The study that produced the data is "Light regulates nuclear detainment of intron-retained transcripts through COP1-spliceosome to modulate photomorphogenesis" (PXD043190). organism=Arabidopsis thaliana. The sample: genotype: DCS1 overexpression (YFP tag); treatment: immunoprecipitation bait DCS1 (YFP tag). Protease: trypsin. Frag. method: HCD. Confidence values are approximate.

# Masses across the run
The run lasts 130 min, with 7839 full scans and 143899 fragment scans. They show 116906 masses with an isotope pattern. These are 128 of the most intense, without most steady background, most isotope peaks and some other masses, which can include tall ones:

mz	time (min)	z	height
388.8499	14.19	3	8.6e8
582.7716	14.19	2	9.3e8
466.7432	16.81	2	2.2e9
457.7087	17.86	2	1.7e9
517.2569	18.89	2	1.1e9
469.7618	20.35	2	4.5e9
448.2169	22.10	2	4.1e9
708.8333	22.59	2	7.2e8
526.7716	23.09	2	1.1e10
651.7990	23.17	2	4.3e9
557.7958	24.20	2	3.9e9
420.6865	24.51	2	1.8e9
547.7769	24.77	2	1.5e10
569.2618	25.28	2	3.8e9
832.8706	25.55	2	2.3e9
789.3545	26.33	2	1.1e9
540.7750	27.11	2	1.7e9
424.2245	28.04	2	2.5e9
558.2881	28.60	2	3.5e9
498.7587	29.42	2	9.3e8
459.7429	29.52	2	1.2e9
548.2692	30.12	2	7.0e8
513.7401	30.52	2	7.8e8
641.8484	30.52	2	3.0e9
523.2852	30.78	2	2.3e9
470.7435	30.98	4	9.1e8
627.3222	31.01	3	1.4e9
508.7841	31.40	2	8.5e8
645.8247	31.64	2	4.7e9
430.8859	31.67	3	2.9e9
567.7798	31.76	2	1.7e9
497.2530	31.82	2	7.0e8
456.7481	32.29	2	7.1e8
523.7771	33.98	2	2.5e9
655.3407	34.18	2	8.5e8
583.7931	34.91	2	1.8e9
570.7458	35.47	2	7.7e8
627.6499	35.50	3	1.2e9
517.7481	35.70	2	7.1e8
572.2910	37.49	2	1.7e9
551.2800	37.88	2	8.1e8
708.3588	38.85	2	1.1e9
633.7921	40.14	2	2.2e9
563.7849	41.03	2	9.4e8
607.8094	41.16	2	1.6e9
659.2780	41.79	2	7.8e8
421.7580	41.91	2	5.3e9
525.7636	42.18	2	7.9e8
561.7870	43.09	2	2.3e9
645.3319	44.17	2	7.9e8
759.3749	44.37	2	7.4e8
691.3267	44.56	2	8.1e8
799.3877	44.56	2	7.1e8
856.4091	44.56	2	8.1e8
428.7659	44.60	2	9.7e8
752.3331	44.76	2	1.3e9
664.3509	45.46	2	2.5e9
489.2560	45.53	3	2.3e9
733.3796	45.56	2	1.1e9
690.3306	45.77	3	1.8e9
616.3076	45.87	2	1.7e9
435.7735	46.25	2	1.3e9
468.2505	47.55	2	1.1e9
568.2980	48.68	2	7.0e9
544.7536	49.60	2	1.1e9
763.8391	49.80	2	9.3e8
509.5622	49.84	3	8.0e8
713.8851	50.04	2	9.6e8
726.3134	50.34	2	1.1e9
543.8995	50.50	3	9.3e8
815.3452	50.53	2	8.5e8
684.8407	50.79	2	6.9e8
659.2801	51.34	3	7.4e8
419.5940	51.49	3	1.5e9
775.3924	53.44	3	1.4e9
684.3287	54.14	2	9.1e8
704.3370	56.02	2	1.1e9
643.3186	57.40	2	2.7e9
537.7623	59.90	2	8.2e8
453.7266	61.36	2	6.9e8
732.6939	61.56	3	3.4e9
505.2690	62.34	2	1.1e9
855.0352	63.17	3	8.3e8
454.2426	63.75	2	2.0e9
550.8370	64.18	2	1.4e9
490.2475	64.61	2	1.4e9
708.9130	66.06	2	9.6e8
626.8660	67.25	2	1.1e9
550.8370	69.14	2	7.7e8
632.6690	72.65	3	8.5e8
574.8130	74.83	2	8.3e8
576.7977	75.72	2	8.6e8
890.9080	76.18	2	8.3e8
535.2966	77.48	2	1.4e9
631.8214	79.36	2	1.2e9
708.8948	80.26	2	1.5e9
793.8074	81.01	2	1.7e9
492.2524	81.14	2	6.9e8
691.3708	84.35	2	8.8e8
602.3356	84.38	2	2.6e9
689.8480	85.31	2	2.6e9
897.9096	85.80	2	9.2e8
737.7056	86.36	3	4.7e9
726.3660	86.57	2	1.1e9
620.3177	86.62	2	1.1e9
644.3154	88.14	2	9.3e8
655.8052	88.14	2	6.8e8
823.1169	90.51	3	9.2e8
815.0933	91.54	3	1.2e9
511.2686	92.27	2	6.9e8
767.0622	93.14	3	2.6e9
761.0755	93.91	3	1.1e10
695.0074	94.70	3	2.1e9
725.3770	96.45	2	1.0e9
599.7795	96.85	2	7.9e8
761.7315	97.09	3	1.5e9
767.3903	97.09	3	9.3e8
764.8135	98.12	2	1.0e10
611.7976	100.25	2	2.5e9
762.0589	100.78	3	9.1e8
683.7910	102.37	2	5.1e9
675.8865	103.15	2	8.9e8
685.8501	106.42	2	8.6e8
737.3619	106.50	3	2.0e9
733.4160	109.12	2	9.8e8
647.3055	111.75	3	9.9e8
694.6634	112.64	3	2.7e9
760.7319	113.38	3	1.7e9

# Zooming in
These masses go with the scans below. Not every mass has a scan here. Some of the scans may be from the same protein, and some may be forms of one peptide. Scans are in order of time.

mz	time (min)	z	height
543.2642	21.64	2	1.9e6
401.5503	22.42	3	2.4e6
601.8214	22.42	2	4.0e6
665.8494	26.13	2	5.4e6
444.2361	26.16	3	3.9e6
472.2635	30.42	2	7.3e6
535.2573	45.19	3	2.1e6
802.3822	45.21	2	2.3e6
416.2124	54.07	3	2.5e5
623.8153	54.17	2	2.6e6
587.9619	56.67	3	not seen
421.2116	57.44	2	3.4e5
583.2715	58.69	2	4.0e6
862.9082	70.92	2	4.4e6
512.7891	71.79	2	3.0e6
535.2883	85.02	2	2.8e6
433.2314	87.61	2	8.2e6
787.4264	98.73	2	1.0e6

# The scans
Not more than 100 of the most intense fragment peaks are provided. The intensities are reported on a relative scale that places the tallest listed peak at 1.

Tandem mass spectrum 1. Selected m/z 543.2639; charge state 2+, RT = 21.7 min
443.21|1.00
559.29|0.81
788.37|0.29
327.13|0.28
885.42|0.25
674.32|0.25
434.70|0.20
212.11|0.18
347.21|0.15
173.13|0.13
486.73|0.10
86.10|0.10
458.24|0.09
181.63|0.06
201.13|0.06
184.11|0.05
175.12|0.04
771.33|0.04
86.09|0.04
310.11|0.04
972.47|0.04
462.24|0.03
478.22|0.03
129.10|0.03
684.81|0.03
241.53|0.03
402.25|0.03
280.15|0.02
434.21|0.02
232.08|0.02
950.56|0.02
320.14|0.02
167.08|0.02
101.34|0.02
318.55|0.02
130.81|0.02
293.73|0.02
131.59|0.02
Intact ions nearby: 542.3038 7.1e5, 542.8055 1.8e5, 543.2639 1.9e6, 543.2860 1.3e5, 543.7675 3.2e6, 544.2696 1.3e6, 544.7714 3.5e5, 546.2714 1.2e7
Top candidate: LSPNDPDATR, very strong
Ions assigned: imm(L/I) (86.10); a2 (173.13); y1 (175.12); PN-CO internal (184.11); b2 (201.13); PN internal (212.11); y5 2+ (280.15); PND internal (327.13); y3 (347.21); y8-H2O 2+ (434.21); y8-NH3 2+ (434.70); y8 2+ (443.21); y4 (462.24); y9-NH3 2+ (478.22); y9 2+ (486.73); y5 (559.29); y6 (674.32); y7-NH3 (771.33); y7 (788.37); y8 (885.42)

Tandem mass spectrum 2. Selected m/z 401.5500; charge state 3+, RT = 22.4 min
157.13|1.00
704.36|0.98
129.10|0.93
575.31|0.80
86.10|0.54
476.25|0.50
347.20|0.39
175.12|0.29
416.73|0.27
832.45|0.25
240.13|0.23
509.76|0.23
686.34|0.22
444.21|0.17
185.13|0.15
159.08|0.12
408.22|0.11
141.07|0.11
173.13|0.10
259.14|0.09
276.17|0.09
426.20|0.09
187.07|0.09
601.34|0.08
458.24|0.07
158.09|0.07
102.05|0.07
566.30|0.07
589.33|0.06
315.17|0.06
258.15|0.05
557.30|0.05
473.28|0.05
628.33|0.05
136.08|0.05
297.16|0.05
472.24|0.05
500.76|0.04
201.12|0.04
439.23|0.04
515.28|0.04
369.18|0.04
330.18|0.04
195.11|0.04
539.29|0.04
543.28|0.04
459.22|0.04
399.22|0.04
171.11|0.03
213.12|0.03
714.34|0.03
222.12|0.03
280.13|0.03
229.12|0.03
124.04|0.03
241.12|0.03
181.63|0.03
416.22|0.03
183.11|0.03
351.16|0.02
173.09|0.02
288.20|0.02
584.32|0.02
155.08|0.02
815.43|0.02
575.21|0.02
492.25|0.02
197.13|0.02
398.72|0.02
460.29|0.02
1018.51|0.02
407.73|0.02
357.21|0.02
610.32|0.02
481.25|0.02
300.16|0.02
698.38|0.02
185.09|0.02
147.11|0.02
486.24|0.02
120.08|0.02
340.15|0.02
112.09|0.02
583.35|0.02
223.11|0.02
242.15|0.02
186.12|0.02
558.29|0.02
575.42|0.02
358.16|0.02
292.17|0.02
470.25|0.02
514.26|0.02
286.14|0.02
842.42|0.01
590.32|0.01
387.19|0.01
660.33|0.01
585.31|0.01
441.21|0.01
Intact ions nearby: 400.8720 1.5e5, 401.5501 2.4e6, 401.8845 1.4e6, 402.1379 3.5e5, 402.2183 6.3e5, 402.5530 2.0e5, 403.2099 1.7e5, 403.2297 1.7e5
Top candidate: ALGEKEVEATR, very strong
Ions assigned: imm(L/I) (86.10); imm(E) (102.05); imm(R-NH3) (112.09); AT-H2O internal (155.08); a2 (157.13); y1-NH3 (158.09); GE-CO internal (159.08); LG internal (171.11); AT internal (173.09); y1 (175.12); b2 (185.13); GE internal (187.07); EV-CO internal (201.12); EV internal (229.12); EK-H2O internal (240.13); b3 (242.15); EK internal (258.15); y2-NH3 (259.14); y2 (276.17); GEK-H2O internal (297.16); LGE internal (300.16); GEK internal (315.17); y3-NH3 (330.18); EVE-H2O internal (340.15); y3 (347.20); KEV internal (357.21); EVE internal (358.16); EKE-H2O internal (369.18); EKE internal (387.19); y7-NH3 2+ (408.22); y7 2+ (416.73); GEKE internal (444.21); y4-H2O (458.24); y4-NH3 (459.22); y8-H2O 2+ (472.24); y4 (476.25); y8 2+ (481.25); y9-H2O 2+ (500.76); y9 2+ (509.76); y5-H2O (557.30); y5-NH3 (558.29); y10 2+ (566.30); y5 (575.31); b6-H2O (610.32); b6 (628.33); y6-H2O (686.34); y6 (704.36); y7-NH3 (815.43); y7 (832.45); y9 (1018.51)

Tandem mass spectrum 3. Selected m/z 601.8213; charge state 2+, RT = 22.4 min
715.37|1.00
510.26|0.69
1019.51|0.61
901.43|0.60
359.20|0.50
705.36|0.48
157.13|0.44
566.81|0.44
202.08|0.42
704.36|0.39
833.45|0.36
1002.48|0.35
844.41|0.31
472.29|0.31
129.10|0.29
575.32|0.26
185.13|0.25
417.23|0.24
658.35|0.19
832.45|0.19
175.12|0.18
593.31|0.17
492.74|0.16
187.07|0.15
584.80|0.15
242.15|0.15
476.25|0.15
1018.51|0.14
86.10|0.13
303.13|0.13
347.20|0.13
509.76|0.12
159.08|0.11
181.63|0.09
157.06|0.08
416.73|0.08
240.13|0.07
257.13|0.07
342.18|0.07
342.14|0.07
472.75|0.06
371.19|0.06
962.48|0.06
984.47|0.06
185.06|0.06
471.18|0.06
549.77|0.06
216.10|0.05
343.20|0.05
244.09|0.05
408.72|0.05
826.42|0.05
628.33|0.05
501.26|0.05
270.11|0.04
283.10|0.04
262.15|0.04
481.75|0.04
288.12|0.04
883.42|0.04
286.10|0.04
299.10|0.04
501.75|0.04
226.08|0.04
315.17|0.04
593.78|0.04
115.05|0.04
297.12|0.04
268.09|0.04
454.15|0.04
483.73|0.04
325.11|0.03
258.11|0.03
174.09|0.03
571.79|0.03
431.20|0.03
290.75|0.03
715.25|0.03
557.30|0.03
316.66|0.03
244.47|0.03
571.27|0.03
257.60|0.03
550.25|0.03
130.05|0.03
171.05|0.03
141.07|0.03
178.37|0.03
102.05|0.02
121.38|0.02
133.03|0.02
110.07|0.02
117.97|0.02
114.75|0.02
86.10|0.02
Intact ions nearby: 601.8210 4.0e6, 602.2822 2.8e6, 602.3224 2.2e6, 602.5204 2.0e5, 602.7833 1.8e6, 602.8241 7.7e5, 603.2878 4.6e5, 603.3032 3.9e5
The same neutral mass as scan 2, in a different charge state and at about the same time. The peaks in common include scan 2's y3, y4, y5, y6, y7, y7 2+, y9 and y9 2+.
Top candidate: ALGEKEVEATR, very strong
Ions assigned: imm(L/I) (86.10); imm(E) (102.05); a2 (157.13); y1 (175.12); b2 (185.13); b3 (242.15); a4 (343.20); y3 (347.20); b4 (371.19); y7 2+ (416.73); y4 (476.25); y9 2+ (509.76); y5 (575.32); p-NH3 2+ (593.31); b6 (628.33); y6 (704.36); y7 (832.45); y9 (1018.51)

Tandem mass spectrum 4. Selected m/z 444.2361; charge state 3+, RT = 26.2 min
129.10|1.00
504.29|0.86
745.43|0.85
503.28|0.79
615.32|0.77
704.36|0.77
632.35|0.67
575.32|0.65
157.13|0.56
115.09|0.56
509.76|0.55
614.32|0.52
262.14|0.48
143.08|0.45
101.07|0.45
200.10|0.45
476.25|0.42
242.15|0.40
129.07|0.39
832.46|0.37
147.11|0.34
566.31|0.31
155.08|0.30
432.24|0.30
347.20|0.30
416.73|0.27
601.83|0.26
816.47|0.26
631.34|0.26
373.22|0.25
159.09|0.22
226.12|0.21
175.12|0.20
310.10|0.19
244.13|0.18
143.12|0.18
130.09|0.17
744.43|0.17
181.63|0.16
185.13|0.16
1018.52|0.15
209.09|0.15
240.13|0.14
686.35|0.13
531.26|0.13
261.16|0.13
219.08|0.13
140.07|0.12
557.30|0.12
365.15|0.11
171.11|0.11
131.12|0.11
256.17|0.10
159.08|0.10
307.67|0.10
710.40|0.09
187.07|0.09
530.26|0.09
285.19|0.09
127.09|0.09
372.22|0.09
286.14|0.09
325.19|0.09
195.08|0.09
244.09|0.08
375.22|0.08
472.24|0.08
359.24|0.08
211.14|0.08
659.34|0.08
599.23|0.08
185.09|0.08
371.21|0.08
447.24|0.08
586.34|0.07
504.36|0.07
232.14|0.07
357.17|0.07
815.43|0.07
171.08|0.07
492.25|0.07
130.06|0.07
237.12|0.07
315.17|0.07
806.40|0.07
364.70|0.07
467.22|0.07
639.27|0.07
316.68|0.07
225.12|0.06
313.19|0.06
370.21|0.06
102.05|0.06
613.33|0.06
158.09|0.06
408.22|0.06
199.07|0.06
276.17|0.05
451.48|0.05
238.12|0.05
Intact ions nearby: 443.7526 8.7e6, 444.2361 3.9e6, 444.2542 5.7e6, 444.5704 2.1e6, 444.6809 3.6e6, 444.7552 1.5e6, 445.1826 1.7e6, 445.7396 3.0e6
Against scan 2, this peptide measures about 128.06 Da heavier. Shared peaks include scan 2's y4, y5, y6, y7, y7 2+, y9, y9 2+ and y10 2+. Moved by the same mass: that scan's b2 to 313.19 (b4 here), b3 to 370.21 (b5 here).
Top candidate: GAALGEKEVEATR, very strong
Ions assigned: a2 (101.07); imm(E) (102.05); b2 (129.07); y1-NH3 (158.09); y1 (175.12); b3 (200.10); ALG internal (242.15); AAL internal (256.17); y2 (276.17); a4 (285.19); b4 (313.19); GEK internal (315.17); y3 (347.20); b5 (370.21); y7-NH3 2+ (408.22); y7 2+ (416.73); y8-H2O 2+ (472.24); y4 (476.25); y9 2+ (509.76); y5-H2O (557.30); y10 2+ (566.31); y5 (575.32); y11 2+ (601.83); y6-H2O (686.35); y6 (704.36); y7-NH3 (815.43); y7 (832.46); y9 (1018.52)

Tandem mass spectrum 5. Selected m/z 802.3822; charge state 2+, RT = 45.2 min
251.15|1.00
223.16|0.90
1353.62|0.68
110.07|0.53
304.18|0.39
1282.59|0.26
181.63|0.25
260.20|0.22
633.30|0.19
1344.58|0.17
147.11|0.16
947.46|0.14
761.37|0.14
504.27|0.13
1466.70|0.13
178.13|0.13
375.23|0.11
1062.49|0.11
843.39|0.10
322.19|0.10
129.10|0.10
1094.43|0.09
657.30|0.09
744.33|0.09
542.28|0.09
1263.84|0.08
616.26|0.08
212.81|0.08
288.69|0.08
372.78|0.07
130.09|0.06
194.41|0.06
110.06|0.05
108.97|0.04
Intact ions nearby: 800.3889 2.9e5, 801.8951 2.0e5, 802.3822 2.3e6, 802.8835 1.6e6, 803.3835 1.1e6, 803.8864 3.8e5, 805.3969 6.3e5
Top candidate: HLAGYDSVQEEDLK, very strong
Ions assigned: imm(H) (110.07); y1-H2O (129.10); y1-NH3 (130.09); y1 (147.11); a2 (223.16); b2 (251.15); y2 (260.20); b3-H2O (304.18); b3 (322.19); y3 (375.23); y4 (504.27); b5 (542.28); y5 (633.30); b6 (657.30); b7 (744.33); y6 (761.37); b8 (843.39); y8 (947.46); y9 (1062.49); y11 (1282.59); b12 (1344.58); y12 (1353.62); y13 (1466.70)

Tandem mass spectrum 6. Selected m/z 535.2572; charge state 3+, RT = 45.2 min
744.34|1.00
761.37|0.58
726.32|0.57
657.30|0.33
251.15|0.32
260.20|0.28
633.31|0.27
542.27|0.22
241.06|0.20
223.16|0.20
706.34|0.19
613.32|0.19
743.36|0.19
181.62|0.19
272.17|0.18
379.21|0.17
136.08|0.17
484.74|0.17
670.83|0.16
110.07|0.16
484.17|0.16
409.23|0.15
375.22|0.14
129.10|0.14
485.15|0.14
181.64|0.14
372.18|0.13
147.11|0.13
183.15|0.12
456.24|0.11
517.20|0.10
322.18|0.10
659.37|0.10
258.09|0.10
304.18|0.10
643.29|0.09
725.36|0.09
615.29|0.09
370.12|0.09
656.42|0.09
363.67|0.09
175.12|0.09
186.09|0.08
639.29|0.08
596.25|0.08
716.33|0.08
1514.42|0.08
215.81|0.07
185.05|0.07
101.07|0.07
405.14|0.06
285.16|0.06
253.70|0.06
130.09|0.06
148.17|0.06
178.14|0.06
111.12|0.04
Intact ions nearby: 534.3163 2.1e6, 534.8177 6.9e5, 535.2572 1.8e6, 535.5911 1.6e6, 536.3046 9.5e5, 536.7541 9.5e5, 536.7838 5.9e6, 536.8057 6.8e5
The same neutral mass as scan 5, in a different charge state and at about the same time. The peaks in common include that scan's b5, b6, b7, y1, y2, y3, y5 and y6.
Top candidate: HLAGYDSVQEEDLK, very strong
Ions assigned: imm(Q) (101.07); imm(H) (110.07); y1-H2O (129.10); y1-NH3 (130.09); imm(Y) (136.08); y1 (147.11); a2 (223.16); b2 (251.15); y2 (260.20); b3-H2O (304.18); b3 (322.18); b7-H2O 2+ (363.67); y6-H2O 2+ (372.18); y3 (375.22); b4 (379.21); b5 (542.27); y5 (633.31); b6-H2O (639.29); b6 (657.30); b7-H2O (726.32); y6-H2O (743.36); b7 (744.34); y6 (761.37)

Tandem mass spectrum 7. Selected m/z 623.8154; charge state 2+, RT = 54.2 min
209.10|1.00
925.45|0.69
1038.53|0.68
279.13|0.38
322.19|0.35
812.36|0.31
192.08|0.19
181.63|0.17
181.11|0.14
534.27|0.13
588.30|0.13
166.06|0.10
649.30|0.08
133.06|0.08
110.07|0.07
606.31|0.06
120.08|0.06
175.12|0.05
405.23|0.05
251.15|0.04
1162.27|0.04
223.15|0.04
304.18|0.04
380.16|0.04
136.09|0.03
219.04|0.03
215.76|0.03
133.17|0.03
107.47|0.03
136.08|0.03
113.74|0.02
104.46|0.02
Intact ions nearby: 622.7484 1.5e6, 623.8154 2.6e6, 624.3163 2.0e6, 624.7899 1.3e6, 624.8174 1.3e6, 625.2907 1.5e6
Top candidate: AHILYDEVMR, very strong
Ions assigned: imm(H) (110.07); imm(Y) (136.08); y1 (175.12); a2 (181.11); b2 (209.10); HI-CO internal (223.15); HI internal (251.15); b3-H2O (304.18); b3 (322.19); y3 (405.23); y4 (534.27); y9 2+ (588.30); y5 (649.30); y6 (812.36); y7 (925.45); y8 (1038.53)

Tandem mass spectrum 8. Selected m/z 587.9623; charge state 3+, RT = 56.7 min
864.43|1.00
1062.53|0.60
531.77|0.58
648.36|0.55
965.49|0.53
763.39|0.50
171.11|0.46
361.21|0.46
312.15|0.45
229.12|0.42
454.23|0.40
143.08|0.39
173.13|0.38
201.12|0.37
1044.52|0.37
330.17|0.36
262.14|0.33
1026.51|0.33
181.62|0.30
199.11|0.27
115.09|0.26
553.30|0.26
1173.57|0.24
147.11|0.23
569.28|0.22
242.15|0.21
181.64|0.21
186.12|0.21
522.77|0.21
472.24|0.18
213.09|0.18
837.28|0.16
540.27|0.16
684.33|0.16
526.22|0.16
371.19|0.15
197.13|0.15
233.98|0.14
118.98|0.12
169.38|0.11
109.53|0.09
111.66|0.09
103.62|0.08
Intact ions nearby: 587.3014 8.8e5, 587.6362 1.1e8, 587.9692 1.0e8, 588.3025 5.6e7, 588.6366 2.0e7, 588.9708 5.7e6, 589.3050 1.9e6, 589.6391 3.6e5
Top candidate: AAVETVEPTTDSSIVDK, very strong
Ions assigned: a2 (115.09); b2 (143.08); y1 (147.11); AV internal (171.11); TV-CO internal (173.13); PT internal (199.11); TV internal (201.12); VE internal (229.12); b3 (242.15); y2 (262.14); VET-H2O internal (312.15); VET internal (330.17); y3 (361.21); b4 (371.19); b5-H2O (454.23); b5 (472.24); y10 2+ (531.77); b6-H2O (553.30); y6 (648.36); y7 (763.39); y8 (864.43); y9 (965.49); y10-H2O (1044.52); y10 (1062.53); y11-H2O (1173.57)

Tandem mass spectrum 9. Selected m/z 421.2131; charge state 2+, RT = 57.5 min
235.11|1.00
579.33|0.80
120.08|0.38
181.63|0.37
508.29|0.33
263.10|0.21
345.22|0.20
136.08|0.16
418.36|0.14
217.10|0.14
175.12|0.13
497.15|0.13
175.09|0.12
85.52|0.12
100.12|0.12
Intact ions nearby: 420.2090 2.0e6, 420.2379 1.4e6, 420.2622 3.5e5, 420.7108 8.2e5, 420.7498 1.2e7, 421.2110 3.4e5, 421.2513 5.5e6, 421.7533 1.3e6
Top candidate: DFAYGLR, strong
Ions assigned: imm(F) (120.08); imm(Y) (136.08); y1 (175.12); a2 (235.11); b2 (263.10); y3 (345.22); y4 (508.29); y5 (579.33)

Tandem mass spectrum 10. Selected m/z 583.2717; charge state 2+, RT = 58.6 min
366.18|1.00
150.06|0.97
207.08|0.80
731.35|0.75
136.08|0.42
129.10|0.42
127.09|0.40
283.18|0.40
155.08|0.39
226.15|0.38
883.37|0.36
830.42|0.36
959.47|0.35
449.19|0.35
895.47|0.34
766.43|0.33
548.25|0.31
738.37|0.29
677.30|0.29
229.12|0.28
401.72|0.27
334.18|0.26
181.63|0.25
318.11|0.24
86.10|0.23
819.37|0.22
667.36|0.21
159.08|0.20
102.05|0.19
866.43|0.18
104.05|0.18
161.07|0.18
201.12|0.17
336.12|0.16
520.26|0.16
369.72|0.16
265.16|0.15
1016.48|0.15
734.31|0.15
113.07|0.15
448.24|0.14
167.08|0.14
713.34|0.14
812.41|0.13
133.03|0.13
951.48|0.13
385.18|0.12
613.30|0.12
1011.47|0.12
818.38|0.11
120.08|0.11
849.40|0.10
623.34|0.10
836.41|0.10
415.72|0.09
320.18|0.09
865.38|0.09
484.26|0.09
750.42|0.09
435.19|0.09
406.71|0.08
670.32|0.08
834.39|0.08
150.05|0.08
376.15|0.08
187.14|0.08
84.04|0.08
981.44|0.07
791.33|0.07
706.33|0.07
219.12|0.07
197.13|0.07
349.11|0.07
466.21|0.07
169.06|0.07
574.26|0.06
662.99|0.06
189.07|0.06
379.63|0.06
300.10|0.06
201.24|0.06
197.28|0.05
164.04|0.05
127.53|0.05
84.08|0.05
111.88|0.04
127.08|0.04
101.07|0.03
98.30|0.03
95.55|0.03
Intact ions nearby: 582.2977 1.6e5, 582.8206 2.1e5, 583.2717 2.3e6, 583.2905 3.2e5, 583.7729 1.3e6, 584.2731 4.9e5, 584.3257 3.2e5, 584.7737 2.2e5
Top candidate: GPKPGFM[Oxidation]VEGM, strong / GPKP[Oxidation]GFMVEGM, very weak
Ions assigned (first sequence): imm(E-H2O) (84.04); imm(K-NH3) (84.08); imm(E) (102.05); imm(M) (104.05); imm(F) (120.08); a2 (127.09); y1 (150.06); b2 (155.08); y2-H2O (189.07); VE-CO internal (201.12); y2 (207.08); PK internal (226.15); VE internal (229.12); b3-H2O (265.16); b3 (283.18); y3-H2O (318.11); y3 (336.12); b7 2+ (366.18); b8-H2O 2+ (406.71); b8 2+ (415.72); y4 (435.19); PGFM[Oxidation] internal (449.19); PGFM[Oxidation]V internal (548.25); p-H2O 2+ (574.26); b7-CH4SO (667.36); PGFM[Oxidation]VE internal (677.30); b7-H2O (713.34); b7 (731.35); b8-CH4SO (766.43); b8-H2O (812.41); y8-CH4SO (819.37); b8 (830.42); y8 (883.37); b9-CH4SO (895.47); b9 (959.47); y9 (1011.47); b10 (1016.48)

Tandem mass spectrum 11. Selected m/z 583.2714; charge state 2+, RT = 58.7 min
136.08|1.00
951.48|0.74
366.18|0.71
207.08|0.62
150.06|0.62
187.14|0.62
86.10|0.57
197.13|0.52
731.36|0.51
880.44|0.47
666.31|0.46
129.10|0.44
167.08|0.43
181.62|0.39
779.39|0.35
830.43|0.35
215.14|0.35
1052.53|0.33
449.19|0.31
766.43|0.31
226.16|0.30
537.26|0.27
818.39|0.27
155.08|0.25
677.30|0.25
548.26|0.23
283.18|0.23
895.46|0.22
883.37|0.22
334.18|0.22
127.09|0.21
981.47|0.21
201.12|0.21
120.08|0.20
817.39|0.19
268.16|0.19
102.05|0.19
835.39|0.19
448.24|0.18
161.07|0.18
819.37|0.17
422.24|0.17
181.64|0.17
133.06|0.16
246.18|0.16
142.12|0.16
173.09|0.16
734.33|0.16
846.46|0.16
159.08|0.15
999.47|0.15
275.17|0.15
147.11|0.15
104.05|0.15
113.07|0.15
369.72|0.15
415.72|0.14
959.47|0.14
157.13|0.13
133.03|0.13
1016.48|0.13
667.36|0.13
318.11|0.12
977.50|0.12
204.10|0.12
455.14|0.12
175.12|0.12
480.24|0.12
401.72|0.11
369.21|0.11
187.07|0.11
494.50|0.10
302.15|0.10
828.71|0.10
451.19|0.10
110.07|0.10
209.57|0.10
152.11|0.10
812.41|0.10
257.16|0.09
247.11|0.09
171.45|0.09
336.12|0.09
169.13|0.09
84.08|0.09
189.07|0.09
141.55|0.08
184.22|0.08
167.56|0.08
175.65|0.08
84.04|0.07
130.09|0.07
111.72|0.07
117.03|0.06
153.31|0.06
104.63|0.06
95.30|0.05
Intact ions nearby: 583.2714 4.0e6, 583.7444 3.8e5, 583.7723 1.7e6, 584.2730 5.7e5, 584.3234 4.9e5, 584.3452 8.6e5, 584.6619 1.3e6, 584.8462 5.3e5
Same precursor as scan 10 and at about the same time. The peaks in common include that scan's b8, b8 2+, b9, b10, y1, y2, y3 and y8.
Top candidate: GPKPGFM[Oxidation]VEGM, strong / GPKP[Oxidation]GFMVEGM, very weak
Ions assigned (first sequence): imm(E-H2O) (84.04); imm(K-NH3) (84.08); imm(E) (102.05); imm(M) (104.05); imm(F) (120.08); a2 (127.09); y1 (150.06); b2 (155.08); y2-H2O (189.07); y2 (207.08); b3 (283.18); PGF internal (302.15); y3-H2O (318.11); y3 (336.12); b7 2+ (366.18); b8 2+ (415.72); PGFM[Oxidation] internal (449.19); b9 2+ (480.24); PGFM[Oxidation]V internal (548.26); b7-CH4SO (667.36); PGFM[Oxidation]VE internal (677.30); b7 (731.36); b8-CH4SO (766.43); b8-H2O (812.41); y8-CH4SO (819.37); b8 (830.43); y8 (883.37); b9-CH4SO (895.46); b9 (959.47); b10-NH3 (999.47); b10 (1016.48)

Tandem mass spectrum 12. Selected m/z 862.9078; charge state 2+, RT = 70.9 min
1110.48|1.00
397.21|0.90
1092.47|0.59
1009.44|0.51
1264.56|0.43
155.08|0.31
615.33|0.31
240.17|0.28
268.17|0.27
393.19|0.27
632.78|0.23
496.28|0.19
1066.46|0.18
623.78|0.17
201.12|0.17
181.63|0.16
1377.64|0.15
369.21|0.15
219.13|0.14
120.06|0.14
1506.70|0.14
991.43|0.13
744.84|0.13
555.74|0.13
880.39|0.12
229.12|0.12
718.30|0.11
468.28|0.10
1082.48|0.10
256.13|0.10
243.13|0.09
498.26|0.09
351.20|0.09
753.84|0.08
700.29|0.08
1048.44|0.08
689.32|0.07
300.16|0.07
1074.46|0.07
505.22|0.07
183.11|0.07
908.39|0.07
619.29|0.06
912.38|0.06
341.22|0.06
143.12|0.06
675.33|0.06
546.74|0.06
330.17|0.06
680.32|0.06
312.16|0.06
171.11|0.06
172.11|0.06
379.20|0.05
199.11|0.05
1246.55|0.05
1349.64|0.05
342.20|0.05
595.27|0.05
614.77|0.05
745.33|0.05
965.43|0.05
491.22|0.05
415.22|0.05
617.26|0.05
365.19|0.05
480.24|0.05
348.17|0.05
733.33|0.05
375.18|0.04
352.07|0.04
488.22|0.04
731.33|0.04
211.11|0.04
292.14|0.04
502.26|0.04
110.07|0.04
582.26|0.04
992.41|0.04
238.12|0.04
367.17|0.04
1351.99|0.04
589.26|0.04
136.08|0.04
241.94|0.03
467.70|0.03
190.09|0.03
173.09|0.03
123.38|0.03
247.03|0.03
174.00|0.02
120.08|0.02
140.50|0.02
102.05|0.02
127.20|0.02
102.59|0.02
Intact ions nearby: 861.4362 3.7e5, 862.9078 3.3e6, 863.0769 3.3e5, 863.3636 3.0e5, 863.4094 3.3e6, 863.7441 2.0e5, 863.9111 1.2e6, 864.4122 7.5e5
Top candidate: TPGHPENFETPGIEVT, very strong
Ions assigned: y1-H2O (102.05); imm(H) (110.07); y1 (120.06); imm(F) (120.08); PG internal (155.08); a2 (171.11); b2 (199.11); y2-H2O (201.12); EV-H2O internal (211.11); y2 (219.13); EV internal (229.12); b3-H2O (238.12); IE internal (243.13); b3 (256.13); PGI internal (268.17); GIE internal (300.16); y3-H2O (330.17); IEV internal (342.20); y3 (348.17); a4 (365.19); TPGI internal (369.21); b4-H2O (375.18); b4 (393.19); PGIE internal (397.21); PENF internal (488.22); PGIEV internal (496.28); b9 2+ (505.22); b10-H2O 2+ (546.74); b10 2+ (555.74); b11-H2O 2+ (595.27); y6 (615.33); b6 (619.29); b12-H2O 2+ (623.78); b12 2+ (632.78); b13-H2O 2+ (680.32); b13 2+ (689.32); PENFET internal (718.30); b7 (733.33); b14-H2O 2+ (744.84); b14-NH3 2+ (745.33); b14 2+ (753.84); b8 (880.39); b9-H2O (991.43); b9-NH3 (992.41); b9 (1009.44); a10 (1082.48); b10-H2O (1092.47); b10 (1110.48); b12-H2O (1246.55); b12 (1264.56); b13 (1377.64); b14 (1506.70)

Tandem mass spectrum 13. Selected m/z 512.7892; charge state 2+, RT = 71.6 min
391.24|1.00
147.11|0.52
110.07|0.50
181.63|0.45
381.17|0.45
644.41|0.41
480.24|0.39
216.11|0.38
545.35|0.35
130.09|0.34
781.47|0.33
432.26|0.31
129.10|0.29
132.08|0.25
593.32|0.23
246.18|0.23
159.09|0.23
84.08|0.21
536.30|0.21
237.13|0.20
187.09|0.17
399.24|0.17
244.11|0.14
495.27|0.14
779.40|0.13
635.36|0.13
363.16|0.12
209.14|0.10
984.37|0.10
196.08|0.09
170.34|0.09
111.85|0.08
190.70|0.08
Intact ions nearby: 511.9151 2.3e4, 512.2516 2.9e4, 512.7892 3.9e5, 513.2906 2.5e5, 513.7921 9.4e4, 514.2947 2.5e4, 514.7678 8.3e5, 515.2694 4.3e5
Top candidate: GWHVIWVK, very strong
Ions assigned: imm(K-NH3) (84.08); imm(H) (110.07); y1-H2O (129.10); y1-NH3 (130.09); y1 (147.11); imm(W) (159.09); HV-CO internal (209.14); a2 (216.11); HV internal (237.13); b2 (244.11); y2 (246.18); b3-H2O (363.16); b3 (381.17); y6 2+ (391.24); y3 (432.26); b4 (480.24); WHVI internal (536.30); y4 (545.35); b5 (593.32); y5 (644.41); b6 (779.40); y6 (781.47)

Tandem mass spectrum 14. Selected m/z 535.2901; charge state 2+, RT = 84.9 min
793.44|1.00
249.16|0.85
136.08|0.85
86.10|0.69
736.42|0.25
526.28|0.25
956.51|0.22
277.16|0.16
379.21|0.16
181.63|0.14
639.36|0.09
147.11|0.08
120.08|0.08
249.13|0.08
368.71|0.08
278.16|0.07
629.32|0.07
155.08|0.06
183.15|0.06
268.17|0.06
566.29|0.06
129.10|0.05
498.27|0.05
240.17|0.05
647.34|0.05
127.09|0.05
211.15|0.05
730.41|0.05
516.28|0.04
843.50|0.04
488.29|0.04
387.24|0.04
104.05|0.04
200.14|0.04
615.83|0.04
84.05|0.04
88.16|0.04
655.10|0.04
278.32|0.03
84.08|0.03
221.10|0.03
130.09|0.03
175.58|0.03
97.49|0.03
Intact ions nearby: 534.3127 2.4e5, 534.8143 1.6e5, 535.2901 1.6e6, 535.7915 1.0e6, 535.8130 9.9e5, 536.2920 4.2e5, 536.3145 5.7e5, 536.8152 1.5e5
Top candidate: LYGPIFTMK, very strong
Ions assigned: imm(K-NH3) (84.08); imm(L/I) (86.10); imm(M) (104.05); imm(F) (120.08); GP-CO internal (127.09); y1-H2O (129.10); y1-NH3 (130.09); imm(Y) (136.08); y1 (147.11); GP internal (155.08); PI-CO internal (183.15); PI internal (211.15); YG internal (221.10); a2 (249.16); b2 (277.16); y2 (278.16); y6 2+ (368.71); y3 (379.21); y4 (526.28); y5 (639.36); y6 (736.42); y7 (793.44); y8 (956.51)

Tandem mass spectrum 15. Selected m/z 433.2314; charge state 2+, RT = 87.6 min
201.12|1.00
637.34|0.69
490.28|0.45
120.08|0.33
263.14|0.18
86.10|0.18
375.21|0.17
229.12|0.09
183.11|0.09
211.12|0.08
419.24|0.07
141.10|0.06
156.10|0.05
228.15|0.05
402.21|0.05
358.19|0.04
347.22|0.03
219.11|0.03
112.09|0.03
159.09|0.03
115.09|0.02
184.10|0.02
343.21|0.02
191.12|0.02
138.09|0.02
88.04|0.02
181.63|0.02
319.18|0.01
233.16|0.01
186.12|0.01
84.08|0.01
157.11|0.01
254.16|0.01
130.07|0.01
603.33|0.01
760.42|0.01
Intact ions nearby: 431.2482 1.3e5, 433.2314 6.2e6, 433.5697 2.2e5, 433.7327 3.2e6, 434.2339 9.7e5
Top candidate: DLFARPF, strong
Ions assigned: imm(L/I) (86.10); a1 (88.04); imm(R-NH3) (112.09); imm(F) (120.08); FA-CO internal (191.12); a2 (201.12); FA internal (219.11); AR internal (228.15); b2 (229.12); RP internal (254.16); y2 (263.14); y5 2+ (319.18); FAR internal (375.21); y3-NH3 (402.21); y3 (419.24); y4 (490.28); b5 (603.33); y5 (637.34)

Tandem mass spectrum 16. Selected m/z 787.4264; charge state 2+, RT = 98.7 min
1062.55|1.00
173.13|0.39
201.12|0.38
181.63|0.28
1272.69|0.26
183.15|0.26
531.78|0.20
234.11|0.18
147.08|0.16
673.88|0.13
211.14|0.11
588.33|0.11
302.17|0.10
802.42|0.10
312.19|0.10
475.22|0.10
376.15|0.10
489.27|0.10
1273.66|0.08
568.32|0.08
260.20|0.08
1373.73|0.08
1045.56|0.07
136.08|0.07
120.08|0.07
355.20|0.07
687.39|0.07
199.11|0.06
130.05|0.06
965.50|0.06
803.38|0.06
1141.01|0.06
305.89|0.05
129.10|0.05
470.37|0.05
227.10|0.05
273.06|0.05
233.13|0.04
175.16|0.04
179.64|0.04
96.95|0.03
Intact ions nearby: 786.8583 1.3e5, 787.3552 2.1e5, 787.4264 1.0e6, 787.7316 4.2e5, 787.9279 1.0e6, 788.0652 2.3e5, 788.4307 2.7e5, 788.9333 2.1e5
Top candidate: TVTPIPYDVVNDLK, very strong
Ions assigned: y1-H2O (129.10); imm(Y) (136.08); a2 (173.13); PI-CO internal (183.15); TP internal (199.11); b2 (201.12); PI internal (211.14); y2 (260.20); b3 (302.17); TPI internal (312.19); PYD internal (376.15); PYDV internal (475.22); y4 (489.27); y9 2+ (531.78); y5 (588.33); y7 (802.42); y8 (965.50); y9 (1062.55); y11 (1272.69); y12 (1373.73)

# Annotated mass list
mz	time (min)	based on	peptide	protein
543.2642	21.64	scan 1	LSPNDPDATR	PAPP5
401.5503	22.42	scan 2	ALGEKEVEATR	TKL-1 (or a close relative)
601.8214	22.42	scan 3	ALGEKEVEATR	TKL-1 (or a close relative)
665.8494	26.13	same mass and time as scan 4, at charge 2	GAALGEKEVEATR	TKL-1 (or a close relative)
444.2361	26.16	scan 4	GAALGEKEVEATR	TKL-1 (or a close relative)
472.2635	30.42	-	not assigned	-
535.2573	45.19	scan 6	HLAGYDSVQEEDLK	TKL-1
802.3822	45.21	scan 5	HLAGYDSVQEEDLK	TKL-1
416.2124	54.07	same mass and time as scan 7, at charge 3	AHILYDEVMR	TKL-1
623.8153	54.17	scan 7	AHILYDEVMR	TKL-1
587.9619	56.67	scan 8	AAVETVEPTTDSSIVDK	TKL-1
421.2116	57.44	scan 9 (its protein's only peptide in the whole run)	DFAYGLR	CPSF160 (rests on one peptide)
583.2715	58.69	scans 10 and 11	GPKPGFM[Oxidation]VEGM (site uncertain)	RPL21A (or a close relative)
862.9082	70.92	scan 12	TPGHPENFETPGIEVT	TKL-1
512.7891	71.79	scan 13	GWHVIWVK	TKL-1 (or a close relative)
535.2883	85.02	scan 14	LYGPIFTMK	CYP83B1
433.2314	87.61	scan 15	DLFARPF	RPL21A (or a close relative)
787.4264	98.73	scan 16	TVTPIPYDVVNDLK	RPL21A (or a close relative)

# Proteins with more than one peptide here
- Scans 2, 3, 4, 5, 6, 7, 8, 12 and 13: 7 peptides of Transketolase-1, chloroplastic (TKL-1, Q8RWV0). These scans cover residues 67-83, 114-123, 153-166, 175-190, 287-294 and 341-353 of its 741 residues. 3 of the peptides could also come from a close relative.
- Scans 10, 11, 15 and 16: 3 peptides of Large ribosomal subunit protein eL21z/eL21y (RPL21A, Q43291). These scans cover residues 13-19, 134-144 and 148-161 of its 164 residues. Each could also come from a close relative.